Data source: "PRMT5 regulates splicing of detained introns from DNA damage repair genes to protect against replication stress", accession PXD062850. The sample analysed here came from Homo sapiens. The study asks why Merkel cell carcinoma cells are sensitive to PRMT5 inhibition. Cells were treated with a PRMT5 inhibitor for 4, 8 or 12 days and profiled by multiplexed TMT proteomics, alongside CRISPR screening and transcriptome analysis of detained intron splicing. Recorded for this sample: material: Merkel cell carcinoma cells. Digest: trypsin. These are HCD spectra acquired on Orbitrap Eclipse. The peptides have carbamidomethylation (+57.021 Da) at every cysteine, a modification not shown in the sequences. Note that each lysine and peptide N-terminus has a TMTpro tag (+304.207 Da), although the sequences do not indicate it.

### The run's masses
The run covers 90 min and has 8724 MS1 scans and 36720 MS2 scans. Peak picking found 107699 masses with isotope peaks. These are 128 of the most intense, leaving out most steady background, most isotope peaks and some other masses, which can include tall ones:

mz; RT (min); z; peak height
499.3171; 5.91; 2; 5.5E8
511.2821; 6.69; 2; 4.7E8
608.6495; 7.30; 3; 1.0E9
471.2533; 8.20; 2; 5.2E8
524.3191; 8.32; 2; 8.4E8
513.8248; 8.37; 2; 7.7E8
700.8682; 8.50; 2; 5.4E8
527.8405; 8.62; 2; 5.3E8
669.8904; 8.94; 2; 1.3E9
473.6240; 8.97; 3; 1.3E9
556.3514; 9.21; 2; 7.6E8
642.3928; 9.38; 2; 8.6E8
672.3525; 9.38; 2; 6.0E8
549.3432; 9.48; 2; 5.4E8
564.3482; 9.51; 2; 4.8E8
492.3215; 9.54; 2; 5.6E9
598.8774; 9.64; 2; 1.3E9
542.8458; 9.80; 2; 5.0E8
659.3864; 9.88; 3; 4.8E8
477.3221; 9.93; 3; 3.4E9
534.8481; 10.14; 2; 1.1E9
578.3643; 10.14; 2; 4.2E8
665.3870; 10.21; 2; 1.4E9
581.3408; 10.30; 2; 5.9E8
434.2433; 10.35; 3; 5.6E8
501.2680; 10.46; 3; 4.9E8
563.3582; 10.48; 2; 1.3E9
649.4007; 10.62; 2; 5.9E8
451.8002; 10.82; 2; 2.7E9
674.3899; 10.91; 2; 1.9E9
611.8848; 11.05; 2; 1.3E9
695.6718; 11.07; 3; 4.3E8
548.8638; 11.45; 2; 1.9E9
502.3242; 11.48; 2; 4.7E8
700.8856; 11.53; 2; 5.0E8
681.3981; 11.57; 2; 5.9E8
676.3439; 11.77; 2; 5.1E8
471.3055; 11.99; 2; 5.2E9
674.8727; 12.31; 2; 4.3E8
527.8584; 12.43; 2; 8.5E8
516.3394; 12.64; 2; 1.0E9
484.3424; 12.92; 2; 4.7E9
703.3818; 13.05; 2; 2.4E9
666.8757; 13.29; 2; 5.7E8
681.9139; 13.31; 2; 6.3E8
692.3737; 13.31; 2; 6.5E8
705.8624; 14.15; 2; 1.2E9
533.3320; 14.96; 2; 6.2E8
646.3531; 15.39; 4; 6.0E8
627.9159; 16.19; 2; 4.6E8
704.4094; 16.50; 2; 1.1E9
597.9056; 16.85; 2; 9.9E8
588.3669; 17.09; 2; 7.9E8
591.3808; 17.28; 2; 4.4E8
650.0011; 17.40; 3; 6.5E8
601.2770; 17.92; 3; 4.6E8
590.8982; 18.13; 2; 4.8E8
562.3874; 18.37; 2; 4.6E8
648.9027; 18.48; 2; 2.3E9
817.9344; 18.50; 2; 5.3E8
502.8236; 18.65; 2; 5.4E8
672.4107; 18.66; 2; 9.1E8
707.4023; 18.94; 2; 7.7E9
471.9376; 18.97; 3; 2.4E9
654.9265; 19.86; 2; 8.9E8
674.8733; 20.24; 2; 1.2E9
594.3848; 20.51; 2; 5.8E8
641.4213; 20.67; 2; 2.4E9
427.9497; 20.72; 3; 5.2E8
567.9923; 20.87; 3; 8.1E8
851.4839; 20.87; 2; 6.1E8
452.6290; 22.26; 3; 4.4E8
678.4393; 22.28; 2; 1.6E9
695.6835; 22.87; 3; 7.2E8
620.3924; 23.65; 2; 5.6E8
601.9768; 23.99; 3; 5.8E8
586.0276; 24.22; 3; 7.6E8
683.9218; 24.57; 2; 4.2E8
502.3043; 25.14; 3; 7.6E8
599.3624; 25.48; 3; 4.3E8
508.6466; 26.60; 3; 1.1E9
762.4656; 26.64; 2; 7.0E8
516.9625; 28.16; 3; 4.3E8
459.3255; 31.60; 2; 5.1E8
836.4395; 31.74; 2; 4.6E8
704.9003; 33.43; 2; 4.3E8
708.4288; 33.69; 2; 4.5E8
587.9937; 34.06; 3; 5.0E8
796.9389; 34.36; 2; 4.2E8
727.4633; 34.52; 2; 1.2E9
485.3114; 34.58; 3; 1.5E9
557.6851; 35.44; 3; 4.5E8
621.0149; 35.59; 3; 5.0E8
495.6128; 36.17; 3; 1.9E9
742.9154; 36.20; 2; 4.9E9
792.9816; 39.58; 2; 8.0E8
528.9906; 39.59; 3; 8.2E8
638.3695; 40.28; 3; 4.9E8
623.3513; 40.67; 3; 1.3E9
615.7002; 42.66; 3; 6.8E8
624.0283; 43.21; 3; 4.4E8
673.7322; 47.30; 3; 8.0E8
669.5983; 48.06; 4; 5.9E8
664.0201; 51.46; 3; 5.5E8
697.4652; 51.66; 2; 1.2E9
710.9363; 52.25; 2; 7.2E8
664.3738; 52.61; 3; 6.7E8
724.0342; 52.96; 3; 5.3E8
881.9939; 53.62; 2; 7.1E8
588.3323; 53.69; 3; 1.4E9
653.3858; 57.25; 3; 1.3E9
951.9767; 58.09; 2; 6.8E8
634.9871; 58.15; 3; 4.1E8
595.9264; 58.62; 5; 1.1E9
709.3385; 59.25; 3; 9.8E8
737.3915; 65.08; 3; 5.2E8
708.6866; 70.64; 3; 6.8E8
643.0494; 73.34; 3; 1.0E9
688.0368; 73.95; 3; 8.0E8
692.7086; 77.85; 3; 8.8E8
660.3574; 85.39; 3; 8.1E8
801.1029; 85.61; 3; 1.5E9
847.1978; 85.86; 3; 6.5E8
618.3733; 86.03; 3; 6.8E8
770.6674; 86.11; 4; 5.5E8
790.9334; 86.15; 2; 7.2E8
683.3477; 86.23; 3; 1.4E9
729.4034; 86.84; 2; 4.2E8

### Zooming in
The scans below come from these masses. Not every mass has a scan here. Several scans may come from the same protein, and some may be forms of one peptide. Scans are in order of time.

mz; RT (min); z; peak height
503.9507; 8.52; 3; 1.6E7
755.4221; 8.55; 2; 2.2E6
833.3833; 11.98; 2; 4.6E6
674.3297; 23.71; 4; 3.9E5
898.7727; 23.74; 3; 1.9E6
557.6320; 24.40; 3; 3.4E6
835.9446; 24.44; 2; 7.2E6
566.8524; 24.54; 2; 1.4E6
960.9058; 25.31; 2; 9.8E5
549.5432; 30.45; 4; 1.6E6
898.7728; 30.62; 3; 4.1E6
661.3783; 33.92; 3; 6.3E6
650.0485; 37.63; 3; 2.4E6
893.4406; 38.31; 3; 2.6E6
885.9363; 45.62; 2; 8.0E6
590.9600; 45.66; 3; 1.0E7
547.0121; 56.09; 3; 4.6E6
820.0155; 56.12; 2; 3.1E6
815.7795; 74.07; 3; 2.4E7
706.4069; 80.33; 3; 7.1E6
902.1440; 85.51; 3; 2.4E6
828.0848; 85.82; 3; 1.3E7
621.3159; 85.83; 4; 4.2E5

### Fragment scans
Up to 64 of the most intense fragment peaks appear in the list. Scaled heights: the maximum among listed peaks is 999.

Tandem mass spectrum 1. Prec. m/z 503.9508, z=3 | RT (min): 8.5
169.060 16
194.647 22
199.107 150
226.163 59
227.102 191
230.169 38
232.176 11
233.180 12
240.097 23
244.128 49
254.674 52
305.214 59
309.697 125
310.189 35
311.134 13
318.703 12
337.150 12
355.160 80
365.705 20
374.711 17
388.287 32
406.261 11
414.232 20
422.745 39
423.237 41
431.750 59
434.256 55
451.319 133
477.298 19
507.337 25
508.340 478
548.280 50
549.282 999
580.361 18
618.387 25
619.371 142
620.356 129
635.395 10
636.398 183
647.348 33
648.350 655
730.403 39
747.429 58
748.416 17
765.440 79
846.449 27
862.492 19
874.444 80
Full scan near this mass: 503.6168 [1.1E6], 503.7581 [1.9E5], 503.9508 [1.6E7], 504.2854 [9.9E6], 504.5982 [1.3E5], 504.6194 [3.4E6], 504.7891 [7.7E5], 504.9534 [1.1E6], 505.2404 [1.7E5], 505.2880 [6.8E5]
Ions assigned:
451.319  y1 +K
226.163  y1(2+)
508.340  y2 +G
254.674  y2(2+)
636.398  y3 +Q
318.703  y3(2+)
765.440  y4 +E
862.492  y5 +P
431.750  y5(2+)
434.256  b1 +E
549.282  b2 +D
648.350  b3 +V
874.444  b5 +PE
618.387  y3-H2O
619.371  y3-NH3
310.189  y3-NH3(2+)
747.429  y4-H2O
748.416  y4-NH3
374.711  y4-NH3(2+)
422.745  y5-H2O(2+)
423.237  y5-NH3(2+)
406.261  a1
620.356  a3
846.449  a5
199.107  int. PE-CO
227.102  int. PE
337.150  int. PEQ-H2O
355.160  int. PEQ
305.214  cleaved tag
Best candidate: EDVPEQGK
Confidence in the match: secure
Source protein: Putative E3 ubiquitin-protein ligase UBR7 (UBR7, Q8N806)

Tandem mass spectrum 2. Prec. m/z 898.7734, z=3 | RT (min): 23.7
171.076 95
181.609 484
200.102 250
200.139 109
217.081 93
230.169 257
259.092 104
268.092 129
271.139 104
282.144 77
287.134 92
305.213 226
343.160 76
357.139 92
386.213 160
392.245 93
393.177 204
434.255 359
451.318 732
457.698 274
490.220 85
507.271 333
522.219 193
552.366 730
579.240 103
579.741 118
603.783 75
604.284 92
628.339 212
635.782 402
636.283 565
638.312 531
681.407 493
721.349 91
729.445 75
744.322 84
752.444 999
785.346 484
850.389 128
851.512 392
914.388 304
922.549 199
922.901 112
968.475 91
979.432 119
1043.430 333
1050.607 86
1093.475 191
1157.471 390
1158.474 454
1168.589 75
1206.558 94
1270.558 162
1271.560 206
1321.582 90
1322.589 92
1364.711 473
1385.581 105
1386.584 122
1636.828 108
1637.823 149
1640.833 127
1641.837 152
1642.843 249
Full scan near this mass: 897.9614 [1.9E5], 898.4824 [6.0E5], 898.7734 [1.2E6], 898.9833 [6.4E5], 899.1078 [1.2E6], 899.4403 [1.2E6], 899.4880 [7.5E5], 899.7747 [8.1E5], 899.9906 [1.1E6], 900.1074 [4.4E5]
Ions assigned:
451.318  y1 +K
552.366  y2 +T
681.407  y3 +E
752.444  y4 +A
851.512  y5 +V
922.549  y6 +A
1050.607  y7 +Q
392.245  b1 +S
507.271  b2 +D
638.312  b3 +M
785.346  b4 +M[Oxidation]
914.388  b5 +E
1043.430  b6 +E
1157.471  b7 +N
1270.558  b8 +I
1385.581  b9 +D
721.349  b4-CH4SO
850.389  b5-CH4SO
979.432  b6-CH4SO
1093.475  b7-CH4SO
1206.558  b8-CH4SO
1321.582  b9-CH4SO
200.102  int. AQ
217.081  int. DT
259.092  int. EE
271.139  int. AQA
287.134  int. SAQ
343.160  int. NID
305.213  cleaved tag
1158.474  b7+i
1271.560  b8+i
1322.589  b9-CH4SO+i
1386.584  b9+i
Best candidate: SDMM[Oxidation]EENIDTSAQAVAETK
Confidence in the match: secure
Source protein: High mobility group nucleosome-binding domain-containing protein 5 (HMGN5, P82970)

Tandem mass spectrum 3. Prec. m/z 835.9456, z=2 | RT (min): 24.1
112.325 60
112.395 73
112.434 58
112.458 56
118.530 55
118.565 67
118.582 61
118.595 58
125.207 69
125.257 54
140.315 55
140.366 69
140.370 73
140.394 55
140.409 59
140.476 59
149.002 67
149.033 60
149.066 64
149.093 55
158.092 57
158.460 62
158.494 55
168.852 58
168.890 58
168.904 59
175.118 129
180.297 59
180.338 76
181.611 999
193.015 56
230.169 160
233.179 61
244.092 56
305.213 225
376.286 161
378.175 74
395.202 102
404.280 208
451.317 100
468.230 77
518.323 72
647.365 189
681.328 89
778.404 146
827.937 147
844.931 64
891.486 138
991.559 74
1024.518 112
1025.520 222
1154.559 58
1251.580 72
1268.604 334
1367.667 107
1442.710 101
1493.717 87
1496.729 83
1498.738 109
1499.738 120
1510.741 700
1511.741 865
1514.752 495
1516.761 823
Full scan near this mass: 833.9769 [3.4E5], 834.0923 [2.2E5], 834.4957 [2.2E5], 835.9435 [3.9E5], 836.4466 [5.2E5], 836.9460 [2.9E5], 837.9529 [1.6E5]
Ions assigned:
175.118  y1 +R
395.202  y3 +YG
681.328  y6 +TGQ
1024.518  y9 +MIV
404.280  b1 +V
518.323  b2 +N
647.365  b3 +E
778.404  b4 +M
891.486  b5 +I
158.092  y1-NH3
378.175  y3-NH3
376.286  a1
305.213  cleaved tag
Best candidate: VNEMIVTGQYGR
Confidence in the match: secure
Source protein: Large ribosomal subunit protein bL21m (MRPL21, Q7Z2W9)

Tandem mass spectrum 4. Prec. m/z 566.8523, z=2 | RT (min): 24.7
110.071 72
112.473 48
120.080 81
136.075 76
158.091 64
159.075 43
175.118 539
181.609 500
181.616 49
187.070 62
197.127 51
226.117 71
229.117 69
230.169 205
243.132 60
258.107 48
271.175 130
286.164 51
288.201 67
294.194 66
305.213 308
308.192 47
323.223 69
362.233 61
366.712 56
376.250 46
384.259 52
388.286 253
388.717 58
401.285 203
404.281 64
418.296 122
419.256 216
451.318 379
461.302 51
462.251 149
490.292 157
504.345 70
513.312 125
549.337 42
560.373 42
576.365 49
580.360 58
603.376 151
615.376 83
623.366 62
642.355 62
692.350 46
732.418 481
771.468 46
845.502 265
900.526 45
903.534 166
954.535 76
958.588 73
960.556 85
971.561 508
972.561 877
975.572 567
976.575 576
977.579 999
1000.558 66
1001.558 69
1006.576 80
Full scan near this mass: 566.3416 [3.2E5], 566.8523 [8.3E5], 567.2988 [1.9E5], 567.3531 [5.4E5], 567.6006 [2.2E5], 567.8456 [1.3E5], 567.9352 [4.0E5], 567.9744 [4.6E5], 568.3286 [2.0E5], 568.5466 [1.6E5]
Ions assigned:
175.118  y1 +R
288.201  y2 +L
401.285  y3 +L
771.468  y6 +QLE
362.233  b1 +G
490.292  b2 +Q
603.376  b3 +L
732.418  b4 +E
845.502  b5 +L
958.588  b6 +L
158.091  y1-NH3
271.175  y2-NH3
384.259  y3-NH3
305.213  cleaved tag
Best candidate: GQLELLR
Confidence in the match: secure
Source protein: Protein-lysine N-trimethyltransferase SMYD5 (SMYD5, Q6GMV2)

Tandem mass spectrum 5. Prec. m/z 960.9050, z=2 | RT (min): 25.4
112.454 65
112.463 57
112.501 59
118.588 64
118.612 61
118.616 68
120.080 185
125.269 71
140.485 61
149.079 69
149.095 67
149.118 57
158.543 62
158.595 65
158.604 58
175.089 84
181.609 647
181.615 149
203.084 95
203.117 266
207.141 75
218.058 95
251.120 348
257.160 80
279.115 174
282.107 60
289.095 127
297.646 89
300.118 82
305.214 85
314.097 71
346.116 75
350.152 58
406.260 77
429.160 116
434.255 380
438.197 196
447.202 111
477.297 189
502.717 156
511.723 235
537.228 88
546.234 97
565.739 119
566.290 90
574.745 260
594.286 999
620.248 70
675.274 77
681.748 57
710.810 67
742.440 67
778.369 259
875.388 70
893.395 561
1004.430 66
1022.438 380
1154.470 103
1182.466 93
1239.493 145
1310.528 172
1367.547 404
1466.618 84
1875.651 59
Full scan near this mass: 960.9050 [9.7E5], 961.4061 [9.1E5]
Ions assigned:
434.255  b1 +E
594.286  b2 +C
778.369  b4 +PS
893.395  b5 +D
1022.438  b6 +E
1182.466  b7 +C
1239.493  b8 +G
1310.528  b9 +A
1367.547  b10 +G
1466.618  b11 +V
875.388  b5-H2O
1004.430  b6-H2O
406.260  a1
566.290  a2
1154.470  a7
175.089  int. MA-CO
203.084  int. MA
218.058  int. CG
251.120  int. FM-CO
279.115  int. FM
282.107  int. PSD-H2O
289.095  int. CGA
300.118  int. PSD
346.116  int. CGAG
350.152  int. FMA
429.160  int. PSDE
120.080  F immonium
305.214  cleaved tag
Best candidate: ECPSDECGAGVFMAS
Confidence in the match: secure
Source protein: Ubiquitin-ribosomal protein eS31 fusion protein (RPS27A, P62979)

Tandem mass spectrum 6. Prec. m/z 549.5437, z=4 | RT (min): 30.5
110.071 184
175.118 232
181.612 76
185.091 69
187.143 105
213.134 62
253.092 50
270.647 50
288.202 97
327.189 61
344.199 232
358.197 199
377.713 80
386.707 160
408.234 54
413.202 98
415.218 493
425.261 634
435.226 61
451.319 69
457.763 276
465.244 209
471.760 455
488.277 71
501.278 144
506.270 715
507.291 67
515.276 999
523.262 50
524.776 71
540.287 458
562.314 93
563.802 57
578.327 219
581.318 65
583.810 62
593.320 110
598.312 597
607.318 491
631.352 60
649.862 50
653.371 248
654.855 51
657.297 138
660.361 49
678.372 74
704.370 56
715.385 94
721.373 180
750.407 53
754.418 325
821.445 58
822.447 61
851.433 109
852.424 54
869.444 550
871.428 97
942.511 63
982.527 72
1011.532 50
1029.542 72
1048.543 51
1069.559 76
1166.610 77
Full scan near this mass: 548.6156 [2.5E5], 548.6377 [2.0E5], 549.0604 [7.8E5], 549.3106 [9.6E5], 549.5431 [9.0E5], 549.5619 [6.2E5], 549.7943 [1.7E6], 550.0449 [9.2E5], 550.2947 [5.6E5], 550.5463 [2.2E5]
Ions assigned:
175.118  y1 +R
288.202  y2 +I
425.261  y3 +H
213.134  y3(2+)
540.287  y4 +D
270.647  y4(2+)
653.371  y5 +L
327.189  y5(2+)
754.418  y6 +T
377.713  y6(2+)
869.444  y7 +D
435.226  y7(2+)
982.527  y8 +I
1069.559  y9 +S
1166.610  y10 +P
583.810  y10(2+)
465.244  b1 +C
578.327  b2 +L
715.385  b3 +H
358.197  b3(2+)
386.707  b4(2+) +G
415.218  b5(2+) +G
942.511  b6 +L
471.760  b6(2+)
1029.542  b7 +S
515.276  b7(2+)
563.802  b8(2+) +P
607.318  b9(2+) +S
721.373  b11(2+) +ID
408.234  y3-NH3
523.262  y4-NH3
851.433  y7-H2O
852.424  y7-NH3
1011.532  b7-H2O
506.270  b7-H2O(2+)
598.312  b9-H2O(2+)
654.855  b10-H2O(2+)
185.091  int. SP
253.092  int. DH
413.202  int. PSID
110.071  H immonium
Best candidate: CLHGGLSPSIDTLDHIR
Confidence in the match: secure
Source protein: Serine/threonine-protein phosphatase 2A catalytic subunit alpha isoform (PPP2CA, P67775) (or a close relative)

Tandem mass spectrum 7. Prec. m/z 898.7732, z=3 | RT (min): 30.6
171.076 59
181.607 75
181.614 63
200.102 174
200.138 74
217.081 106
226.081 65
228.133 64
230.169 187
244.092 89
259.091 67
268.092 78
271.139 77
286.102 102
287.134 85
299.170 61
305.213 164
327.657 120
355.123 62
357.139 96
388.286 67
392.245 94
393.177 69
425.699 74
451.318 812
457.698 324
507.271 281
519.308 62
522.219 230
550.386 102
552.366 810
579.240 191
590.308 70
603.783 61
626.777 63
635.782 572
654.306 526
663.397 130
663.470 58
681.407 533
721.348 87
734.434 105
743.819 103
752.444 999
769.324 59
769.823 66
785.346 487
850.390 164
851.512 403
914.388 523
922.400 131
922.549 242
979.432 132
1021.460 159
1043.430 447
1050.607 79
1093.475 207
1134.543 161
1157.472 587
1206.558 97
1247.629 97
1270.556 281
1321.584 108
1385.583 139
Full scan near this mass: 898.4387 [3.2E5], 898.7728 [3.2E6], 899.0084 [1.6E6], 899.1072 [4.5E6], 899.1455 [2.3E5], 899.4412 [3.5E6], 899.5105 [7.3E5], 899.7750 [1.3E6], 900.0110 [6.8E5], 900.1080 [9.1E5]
The same precursor as scan 2, but 7 min later. A modification may sit on another residue here, which would move the fragments between the two sites. Shared peaks include that scan's b9, y1, y2, y3, y4, y5, y6 and y7.
Ions assigned:
451.318  y1 +K
552.366  y2 +T
681.407  y3 +E
752.444  y4 +A
851.512  y5 +V
922.549  y6 +A
1050.607  y7 +Q
392.245  b1 +S
507.271  b2 +D
654.306  b3 +M[Oxidation]
785.346  b4 +M
914.388  b5 +E
1043.430  b6 +E
1157.472  b7 +N
1270.556  b8 +I
1385.583  b9 +D
663.397  y3-H2O
734.434  y4-H2O
590.308  b3-CH4SO
721.348  b4-CH4SO
850.390  b5-CH4SO
979.432  b6-CH4SO
1093.475  b7-CH4SO
1206.558  b8-CH4SO
1321.584  b9-CH4SO
200.102  int. AQ
200.138  int. NI-CO
217.081  int. DT
226.081  int. EN-H2O
228.133  int. NI
244.092  int. EN
259.091  int. EE
271.139  int. AQA
287.134  int. SAQ
299.170  int. QAV
305.213  cleaved tag
Best candidate: SDM[Oxidation]MEENIDTSAQAVAETK
Confidence in the match: secure
Source protein: High mobility group nucleosome-binding domain-containing protein 5 (HMGN5, P82970)
Probable second peptide in the scan: VDEDEEIIVK, charge 2, m/z 899.01; its peaks: b2 519.308, y2 550.386, y3 663.470, b6 1021.460, b7 1134.543, b8 1247.629

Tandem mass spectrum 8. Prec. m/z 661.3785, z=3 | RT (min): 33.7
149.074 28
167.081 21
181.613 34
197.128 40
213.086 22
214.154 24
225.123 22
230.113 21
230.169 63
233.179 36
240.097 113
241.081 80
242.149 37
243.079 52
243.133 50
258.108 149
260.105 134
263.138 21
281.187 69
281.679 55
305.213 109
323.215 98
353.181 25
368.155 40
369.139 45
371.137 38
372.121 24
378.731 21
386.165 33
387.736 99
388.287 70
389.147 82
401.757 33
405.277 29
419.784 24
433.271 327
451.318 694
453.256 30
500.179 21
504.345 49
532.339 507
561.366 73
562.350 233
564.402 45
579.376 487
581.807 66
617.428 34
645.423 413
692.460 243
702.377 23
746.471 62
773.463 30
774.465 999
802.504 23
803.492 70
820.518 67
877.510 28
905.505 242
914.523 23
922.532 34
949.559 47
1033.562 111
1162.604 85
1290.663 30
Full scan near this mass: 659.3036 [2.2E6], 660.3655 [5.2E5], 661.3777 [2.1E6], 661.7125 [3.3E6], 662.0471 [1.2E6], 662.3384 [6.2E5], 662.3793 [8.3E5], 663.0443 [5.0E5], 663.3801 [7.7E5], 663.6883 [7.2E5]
Ions assigned:
451.318  y1 +K
579.376  y2 +Q
692.460  y3 +L
820.518  y4 +Q
949.559  y5 +E
433.271  b1 +Q
532.339  b2 +V
645.423  b3 +L
774.465  b4 +E
905.505  b5 +M
1033.562  b6 +Q
1162.604  b7 +E
1290.663  b8 +Q
561.366  y2-H2O
562.350  y2-NH3
281.679  y2-NH3(2+)
802.504  y4-H2O
803.492  y4-NH3
405.277  a1
504.345  a2
617.428  a3
746.471  a4
877.510  a5
214.154  int. QL-CO
225.123  int. LE-H2O
230.113  int. QE-CO
240.097  int. QE-H2O
242.149  int. QL
243.133  int. LE
258.108  int. QE
260.105  int. MQ
368.155  int. QEQ-H2O
371.137  int. EMQ-H2O
386.165  int. QEQ
389.147  int. EMQ
305.213  cleaved tag
Best candidate: QVLEMQEQLQK
Confidence in the match: secure
Source protein: V-type proton ATPase 116 kDa subunit a 2 (ATP6V0A2, Q9Y487)

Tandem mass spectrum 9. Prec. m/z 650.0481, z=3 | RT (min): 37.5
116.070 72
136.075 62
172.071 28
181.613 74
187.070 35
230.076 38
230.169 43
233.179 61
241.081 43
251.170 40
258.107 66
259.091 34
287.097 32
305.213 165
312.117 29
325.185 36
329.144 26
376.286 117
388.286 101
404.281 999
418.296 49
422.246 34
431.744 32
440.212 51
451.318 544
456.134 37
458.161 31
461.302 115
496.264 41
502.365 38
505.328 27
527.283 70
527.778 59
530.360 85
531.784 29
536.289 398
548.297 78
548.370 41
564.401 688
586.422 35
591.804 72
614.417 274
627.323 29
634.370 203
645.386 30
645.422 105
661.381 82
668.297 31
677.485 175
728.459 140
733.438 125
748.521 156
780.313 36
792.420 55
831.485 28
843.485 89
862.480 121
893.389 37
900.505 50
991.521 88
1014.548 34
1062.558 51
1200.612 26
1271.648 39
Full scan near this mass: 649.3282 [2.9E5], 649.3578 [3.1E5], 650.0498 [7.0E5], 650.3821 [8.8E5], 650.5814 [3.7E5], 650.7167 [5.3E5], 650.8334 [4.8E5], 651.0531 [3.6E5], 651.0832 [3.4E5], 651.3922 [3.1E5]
Ions assigned:
451.318  y1 +K
564.401  y2 +L
677.485  y3 +I
748.521  y4 +A
404.281  b1 +V
614.417  b3 +PI
728.459  b4 +N
843.485  b5 +D
900.505  b6 +G
1014.548  b7 +N
1200.612  b9 +GE
1271.648  b10 +A
376.286  a1
586.422  a3
172.071  int. GN
187.070  int. GE
230.076  int. ND
258.107  int. GEA
287.097  int. NDG
325.185  int. PIN
440.212  int. PIND
305.213  cleaved tag
Best candidate: VPINDGNGEAILK
Confidence in the match: secure
Source protein: Complement C3 (C3, Q2UVX4, Bos taurus), a common contaminant

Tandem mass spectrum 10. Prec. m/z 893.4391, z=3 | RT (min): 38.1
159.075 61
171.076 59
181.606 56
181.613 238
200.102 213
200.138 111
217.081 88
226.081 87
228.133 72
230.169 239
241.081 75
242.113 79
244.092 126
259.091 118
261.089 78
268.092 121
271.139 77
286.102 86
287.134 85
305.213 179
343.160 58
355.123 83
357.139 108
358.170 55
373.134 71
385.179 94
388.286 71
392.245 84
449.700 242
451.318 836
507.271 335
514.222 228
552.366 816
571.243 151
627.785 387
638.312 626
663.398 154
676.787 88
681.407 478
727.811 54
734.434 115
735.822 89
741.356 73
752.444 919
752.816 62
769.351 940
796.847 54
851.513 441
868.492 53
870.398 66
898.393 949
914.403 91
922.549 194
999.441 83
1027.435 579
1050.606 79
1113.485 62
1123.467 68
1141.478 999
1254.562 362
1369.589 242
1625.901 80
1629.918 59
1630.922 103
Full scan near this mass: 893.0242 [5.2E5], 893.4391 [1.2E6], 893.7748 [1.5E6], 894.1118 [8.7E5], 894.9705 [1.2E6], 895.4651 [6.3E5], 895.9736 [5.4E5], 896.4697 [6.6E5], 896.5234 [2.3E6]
Relative to scan 7, this peptide measures about 16.00 Da lighter. The peaks in common include scan 7's b2, y1, y2, y3, y4, y5, y6 and y7. Moved by the same mass: scan 7's b3 to 638.312, b4 to 769.351, b5 to 898.393, b6 to 1027.435, b7 to 1141.478.
Ions assigned:
451.318  y1 +K
552.366  y2 +T
681.407  y3 +E
752.444  y4 +A
851.513  y5 +V
922.549  y6 +A
1050.606  y7 +Q
392.245  b1 +S
507.271  b2 +D
638.312  b3 +M
769.351  b4 +M
898.393  b5 +E
1027.435  b6 +E
1141.478  b7 +N
1254.562  b8 +I
1369.589  b9 +D
663.398  y3-H2O
734.434  y4-H2O
1123.467  b7-H2O
741.356  a4
870.398  a5
999.441  a6
1113.485  a7
159.075  int. SA
200.102  int. AQ
200.138  int. NI-CO
217.081  int. DT
226.081  int. EN-H2O
228.133  int. NI
241.081  int. EE-H2O
244.092  int. EN
259.091  int. EE
261.089  int. ME
271.139  int. AQA
287.134  int. SAQ
343.160  int. NID
355.123  int. EEN-H2O
358.170  int. SAQA
373.134  int. EEN
305.213  cleaved tag
Best candidate: SDMMEENIDTSAQAVAETK
Confidence in the match: secure
Source protein: High mobility group nucleosome-binding domain-containing protein 5 (HMGN5, P82970)

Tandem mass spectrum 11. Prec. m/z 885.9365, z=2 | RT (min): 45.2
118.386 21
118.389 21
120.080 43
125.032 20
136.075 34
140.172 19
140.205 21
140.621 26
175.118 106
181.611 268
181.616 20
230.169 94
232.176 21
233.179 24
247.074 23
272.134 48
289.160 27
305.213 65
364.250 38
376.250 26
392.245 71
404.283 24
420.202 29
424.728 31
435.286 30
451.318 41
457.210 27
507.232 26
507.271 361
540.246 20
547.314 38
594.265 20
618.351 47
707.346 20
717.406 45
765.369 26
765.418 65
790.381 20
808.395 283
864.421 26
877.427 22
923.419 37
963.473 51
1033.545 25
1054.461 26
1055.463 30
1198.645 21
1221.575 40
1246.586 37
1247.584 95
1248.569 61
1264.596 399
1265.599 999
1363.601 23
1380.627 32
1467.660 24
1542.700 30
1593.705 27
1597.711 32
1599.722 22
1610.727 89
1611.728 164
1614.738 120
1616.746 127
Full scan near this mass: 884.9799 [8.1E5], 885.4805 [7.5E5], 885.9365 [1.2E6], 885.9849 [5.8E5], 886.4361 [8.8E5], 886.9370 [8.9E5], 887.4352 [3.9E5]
Ions assigned:
175.118  y1 +R
289.160  y2 +N
420.202  y3 +M
507.232  y4 +S
594.265  y5 +S
707.346  y6 +L
808.395  y7 +T
923.419  y8 +D
1054.461  y9 +M
1264.596  y11 +PL
392.245  b1 +S
507.271  b2 +D
717.406  b4 +PL
963.473  b6 +MD
272.134  y2-NH3
790.381  y7-H2O
1246.586  y11-H2O
364.250  a1
877.427  p-NH3(2+)
457.210  int. DPLM
305.213  cleaved tag
1055.463  y9+i
Best candidate: SDPLMDTLSSMNR
Confidence in the match: secure
Source protein: Putative E3 ubiquitin-protein ligase UBR7 (UBR7, Q8N806)

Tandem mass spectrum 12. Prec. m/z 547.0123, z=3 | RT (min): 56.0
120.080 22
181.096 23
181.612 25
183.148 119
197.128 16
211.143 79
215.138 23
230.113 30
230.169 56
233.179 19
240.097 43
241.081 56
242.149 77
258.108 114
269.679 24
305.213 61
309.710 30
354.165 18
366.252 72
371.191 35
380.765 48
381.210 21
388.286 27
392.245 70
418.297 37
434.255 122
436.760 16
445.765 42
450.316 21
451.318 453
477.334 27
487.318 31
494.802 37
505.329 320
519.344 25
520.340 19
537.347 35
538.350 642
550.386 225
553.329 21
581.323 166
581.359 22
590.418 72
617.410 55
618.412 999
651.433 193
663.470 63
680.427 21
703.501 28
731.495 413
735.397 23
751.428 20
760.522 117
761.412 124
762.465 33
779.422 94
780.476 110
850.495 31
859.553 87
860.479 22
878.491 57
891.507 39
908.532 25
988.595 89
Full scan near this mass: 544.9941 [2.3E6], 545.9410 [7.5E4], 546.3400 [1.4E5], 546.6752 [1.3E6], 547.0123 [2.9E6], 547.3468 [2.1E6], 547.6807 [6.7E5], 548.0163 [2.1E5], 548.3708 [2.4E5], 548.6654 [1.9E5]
Ions assigned:
451.318  y1 +K
538.350  y2 +S
269.679  y2(2+)
651.433  y3 +L
780.476  y4 +E
908.532  y5 +Q
392.245  b1 +S
505.329  b2 +L
618.412  b3 +L
731.495  b4 +I
859.553  b5 +Q
988.595  b6 +E
520.340  y2-H2O
762.465  y4-H2O
891.507  y5-NH3
445.765  y5-H2O(2+)
487.318  b2-H2O
477.334  a2
590.418  a3
703.501  a4
230.113  int. QE-CO
240.097  int. QE-H2O
242.149  int. IQ
258.108  int. QE
371.191  int. IQE
305.213  cleaved tag
Best candidate: SLLIQELSK
Confidence in the match: secure
Source protein: Mediator of RNA polymerase II transcription subunit 10 (MED10, Q9BTT4)
Probable second peptide in the scan: EFPTVPLVK, charge 3, m/z 546.67; its peaks: y2 550.386, b2 581.323, y3 663.470, y4 760.522, b4 779.422, b5 878.491

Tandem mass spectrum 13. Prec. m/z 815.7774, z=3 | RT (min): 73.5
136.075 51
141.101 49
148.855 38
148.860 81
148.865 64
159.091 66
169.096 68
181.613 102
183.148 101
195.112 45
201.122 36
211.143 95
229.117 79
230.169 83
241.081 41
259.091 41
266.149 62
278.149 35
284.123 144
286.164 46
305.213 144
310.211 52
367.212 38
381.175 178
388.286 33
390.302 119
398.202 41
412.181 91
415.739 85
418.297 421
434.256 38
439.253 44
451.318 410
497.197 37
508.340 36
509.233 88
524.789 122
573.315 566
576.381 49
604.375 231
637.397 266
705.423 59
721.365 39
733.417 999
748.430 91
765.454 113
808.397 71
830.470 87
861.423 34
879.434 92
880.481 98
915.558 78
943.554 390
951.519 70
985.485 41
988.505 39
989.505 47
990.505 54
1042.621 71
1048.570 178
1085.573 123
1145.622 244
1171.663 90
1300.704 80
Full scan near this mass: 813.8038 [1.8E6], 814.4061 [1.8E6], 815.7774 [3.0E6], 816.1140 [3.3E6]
Ions assigned:
451.318  y1 +K
637.397  y2 +W
765.454  y3 +Q
880.481  y4 +D
951.519  y5 +A
1048.570  y6 +P
524.789  y6(2+)
1145.622  y7 +P
573.315  y7(2+)
418.297  b1 +L
604.375  b2 +W
733.417  b3 +E
830.470  b4 +P
943.554  b5 +L
1042.621  b6 +V
1171.663  b7 +E
1300.704  b8 +E
748.430  y3-NH3
390.302  a1
576.381  a2
705.423  a3
915.558  a5
141.101  int. PA-CO
169.096  int. PA
183.148  int. PL-CO
195.112  int. PP
201.122  int. VE-CO
211.143  int. PL
229.117  int. VE
241.081  int. EE-H2O
259.091  int. EE
266.149  int. PPA
284.123  int. PAD
310.211  int. PLV
381.175  int. PPAD
412.181  int. PADQ
439.253  int. EPLV
509.233  int. PPADQ
159.091  W immonium
305.213  cleaved tag
Best candidate: LWEPLVEEPPADQWK
Confidence in the match: secure
Source protein: NADH dehydrogenase [ubiquinone] 1 alpha subcomplex subunit 5 (NDUFA5, Q16718)

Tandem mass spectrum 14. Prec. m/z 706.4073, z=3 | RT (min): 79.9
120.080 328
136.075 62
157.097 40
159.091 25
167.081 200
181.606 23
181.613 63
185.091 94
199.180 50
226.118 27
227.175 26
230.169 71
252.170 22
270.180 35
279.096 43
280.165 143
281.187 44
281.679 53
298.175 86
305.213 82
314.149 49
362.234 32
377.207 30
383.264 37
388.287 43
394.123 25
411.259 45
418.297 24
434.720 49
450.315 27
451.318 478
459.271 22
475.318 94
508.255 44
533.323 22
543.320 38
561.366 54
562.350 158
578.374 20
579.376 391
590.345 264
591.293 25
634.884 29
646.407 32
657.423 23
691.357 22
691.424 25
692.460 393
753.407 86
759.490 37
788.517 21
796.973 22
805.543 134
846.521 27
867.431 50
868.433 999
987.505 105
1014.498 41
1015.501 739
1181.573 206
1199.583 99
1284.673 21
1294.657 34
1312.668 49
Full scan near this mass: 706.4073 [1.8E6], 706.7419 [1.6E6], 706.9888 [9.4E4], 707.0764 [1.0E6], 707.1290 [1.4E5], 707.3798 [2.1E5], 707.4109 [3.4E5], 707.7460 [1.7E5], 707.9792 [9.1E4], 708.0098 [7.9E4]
Ions assigned:
451.318  y1 +K
579.376  y2 +Q
692.460  y3 +L
805.543  y4 +I
362.234  b1 +G
475.318  b2 +I
590.345  b3 +D
753.407  b4 +Y
868.433  b5 +D
1015.501  b6 +F
1199.583  b8 +PS
1312.668  b9 +L
561.366  y2-H2O
281.679  y2-NH3(2+)
788.517  y4-NH3
1181.573  b8-H2O
1294.657  b9-H2O
562.350  a3
987.505  a6
1284.673  a9
157.097  int. PS-CO
167.081  int. PS-H2O
185.091  int. PS
199.180  int. LI-CO
227.175  int. LI
279.096  int. DY
280.165  int. PSL-H2O
298.175  int. PSL
394.123  int. DYD
411.259  int. PSLI
120.080  F immonium
136.075  Y immonium
305.213  cleaved tag
Best candidate: GIDYDFPSLILQK
Confidence in the match: secure
Source protein: MKI67 FHA domain-interacting nucleolar phosphoprotein (NIFK, Q9BYG3)

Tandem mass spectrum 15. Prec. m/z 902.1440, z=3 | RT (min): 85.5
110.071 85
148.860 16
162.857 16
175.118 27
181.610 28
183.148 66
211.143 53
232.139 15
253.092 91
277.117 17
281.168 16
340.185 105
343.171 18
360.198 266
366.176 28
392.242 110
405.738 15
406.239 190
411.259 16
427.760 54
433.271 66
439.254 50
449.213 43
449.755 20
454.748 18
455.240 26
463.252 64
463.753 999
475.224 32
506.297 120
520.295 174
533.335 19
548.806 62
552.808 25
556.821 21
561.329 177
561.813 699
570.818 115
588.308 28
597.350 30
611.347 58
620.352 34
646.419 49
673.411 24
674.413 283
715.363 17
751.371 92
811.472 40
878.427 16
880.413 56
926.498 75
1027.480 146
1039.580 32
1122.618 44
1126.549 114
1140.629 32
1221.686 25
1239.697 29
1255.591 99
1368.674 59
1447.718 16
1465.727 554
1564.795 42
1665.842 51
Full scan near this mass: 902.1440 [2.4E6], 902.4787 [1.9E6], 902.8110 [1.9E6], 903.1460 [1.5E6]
Ions assigned:
175.118  y1 +R
232.139  y2 +G
360.198  y3 +Q
475.224  y4 +D
588.308  y5 +I
751.371  y6 +Y
880.413  y7 +E
1027.480  y8 +F
1126.549  y9 +V
1255.591  y10 +E
1368.674  y11 +L
1465.727  y12 +P
1564.795  y13 +V
1665.842  y14 +T
433.271  b1 +Q
561.329  b2 +Q
674.413  b3 +L
811.472  b4 +H
406.239  b4(2+)
926.498  b5 +D
463.753  b5(2+)
1039.580  b6 +I
520.295  b6(2+)
1140.629  b7 +T
570.818  b7(2+)
1239.697  b8 +V
620.352  b8(2+)
343.171  y3-NH3
1447.718  y12-H2O
454.748  b5-H2O(2+)
455.240  b5-NH3(2+)
1122.618  b7-H2O
561.813  b7-H2O(2+)
1221.686  b8-H2O
611.347  b8-H2O(2+)
533.335  a2
646.419  a3
183.148  int. PL-CO
211.143  int. PL
253.092  int. HD
277.117  int. FE
340.185  int. PLE
366.176  int. LHD
411.259  int. ITVP
439.254  int. VPLE
715.363  int. PLEVFE
110.071  H immonium
Best candidate: QQLHDITVPLEVFEYIDQGR
Confidence in the match: secure
Source protein: Mediator of RNA polymerase II transcription subunit 10 (MED10, Q9BTT4)

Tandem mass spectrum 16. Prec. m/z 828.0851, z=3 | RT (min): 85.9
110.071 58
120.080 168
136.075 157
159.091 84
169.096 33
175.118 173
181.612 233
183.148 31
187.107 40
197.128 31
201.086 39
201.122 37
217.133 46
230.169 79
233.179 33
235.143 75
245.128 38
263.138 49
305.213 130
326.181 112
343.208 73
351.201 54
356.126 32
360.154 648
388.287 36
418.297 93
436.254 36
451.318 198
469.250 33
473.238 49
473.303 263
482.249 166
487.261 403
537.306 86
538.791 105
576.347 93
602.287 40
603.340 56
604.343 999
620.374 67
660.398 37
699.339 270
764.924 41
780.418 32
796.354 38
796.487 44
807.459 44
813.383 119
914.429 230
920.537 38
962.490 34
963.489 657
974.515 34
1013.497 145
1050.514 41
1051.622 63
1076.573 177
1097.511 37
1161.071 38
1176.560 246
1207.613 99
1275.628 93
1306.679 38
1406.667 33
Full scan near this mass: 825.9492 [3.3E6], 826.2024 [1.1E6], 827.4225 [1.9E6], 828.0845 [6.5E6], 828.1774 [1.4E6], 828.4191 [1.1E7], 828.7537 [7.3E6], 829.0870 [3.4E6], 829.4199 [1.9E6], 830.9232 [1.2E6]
Ions assigned:
175.118  y1 +R
343.208  y3 +PA
487.261  y5 +GS
602.287  y6 +D
699.339  y7 +P
813.383  y8 +N
914.429  y9 +T
1013.497  y10 +V
1176.560  y11 +Y
1275.628  y12 +V
1406.667  y13 +M
473.303  b2 +PA
604.343  b3 +M
963.489  b6 +PFD
1076.573  b7 +L
1207.613  b8 +M
1306.679  b9 +V
326.181  y3-NH3
469.250  y5-H2O
796.354  y8-NH3
576.347  a3
169.096  int. PA
201.122  int. VT
217.133  int. PF-CO
235.143  int. VY-CO
245.128  int. PF
263.138  int. VY
360.154  int. PFD
473.238  int. PFDL
120.080  F immonium
136.075  Y immonium
305.213  cleaved tag
Best candidate: PAMPFDLMVYVTNPDGSPAR
Confidence in the match: secure
Source protein: Complement C3 (C3, Q2UVX4, Bos taurus), a common contaminant

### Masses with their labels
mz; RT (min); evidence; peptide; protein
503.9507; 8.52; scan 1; EDVPEQGK; UBR7
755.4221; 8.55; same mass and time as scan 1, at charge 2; EDVPEQGK; UBR7
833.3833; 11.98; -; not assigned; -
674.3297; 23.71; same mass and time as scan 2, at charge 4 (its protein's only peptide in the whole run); SDMM[Oxidation]EENIDTSAQAVAETK; HMGN5 (rests on one peptide)
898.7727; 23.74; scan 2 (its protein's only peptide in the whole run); SDMM[Oxidation]EENIDTSAQAVAETK; HMGN5 (rests on one peptide)
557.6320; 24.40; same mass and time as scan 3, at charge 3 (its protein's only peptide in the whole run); VNEMIVTGQYGR; MRPL21 (rests on one peptide)
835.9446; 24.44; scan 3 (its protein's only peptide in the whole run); VNEMIVTGQYGR; MRPL21 (rests on one peptide)
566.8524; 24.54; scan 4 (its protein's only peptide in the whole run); GQLELLR; SMYD5 (rests on one peptide)
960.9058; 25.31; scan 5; ECPSDECGAGVFMAS; RPS27A
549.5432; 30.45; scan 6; CLHGGLSPSIDTLDHIR; PPP2CA (or a close relative)
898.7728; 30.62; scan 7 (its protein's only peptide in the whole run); SDM[Oxidation]MEENIDTSAQAVAETK; HMGN5 (rests on one peptide)
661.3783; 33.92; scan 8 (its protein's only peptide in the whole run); QVLEMQEQLQK; ATP6V0A2 (rests on one peptide)
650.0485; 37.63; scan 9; VPINDGNGEAILK; C3 of Bos taurus, a contaminant
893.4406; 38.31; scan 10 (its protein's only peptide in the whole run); SDMMEENIDTSAQAVAETK; HMGN5 (rests on one peptide)
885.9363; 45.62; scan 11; SDPLMDTLSSMNR; UBR7
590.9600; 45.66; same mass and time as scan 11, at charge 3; SDPLMDTLSSMNR; UBR7
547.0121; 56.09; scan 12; SLLIQELSK; MED10
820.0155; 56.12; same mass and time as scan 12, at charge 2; SLLIQELSK; MED10
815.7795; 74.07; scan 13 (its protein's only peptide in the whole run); LWEPLVEEPPADQWK; NDUFA5 (rests on one peptide)
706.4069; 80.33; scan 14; GIDYDFPSLILQK; NIFK
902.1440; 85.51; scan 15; QQLHDITVPLEVFEYIDQGR; MED10
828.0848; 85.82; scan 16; PAMPFDLMVYVTNPDGSPAR; C3 of Bos taurus, a contaminant
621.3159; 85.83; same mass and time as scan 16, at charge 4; PAMPFDLMVYVTNPDGSPAR; C3 of Bos taurus, a contaminant

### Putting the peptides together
- Scans 1 and 11: 2 peptides of Putative E3 ubiquitin-protein ligase UBR7 (UBR7, Q8N806). These scans cover residues 238-245 and 354-366 of its 425 residues.
- Scans 9 and 16: 2 peptides of Complement C3 (C3, Q2UVX4, Bos taurus), a common contaminant. These scans cover residues 290-302 and 365-384 of its 1661 residues.
- Scans 12 and 15: 2 peptides of Mediator of RNA polymerase II transcription subunit 10 (MED10, Q9BTT4). These scans cover residues 56-75 and 107-115 of its 135 residues.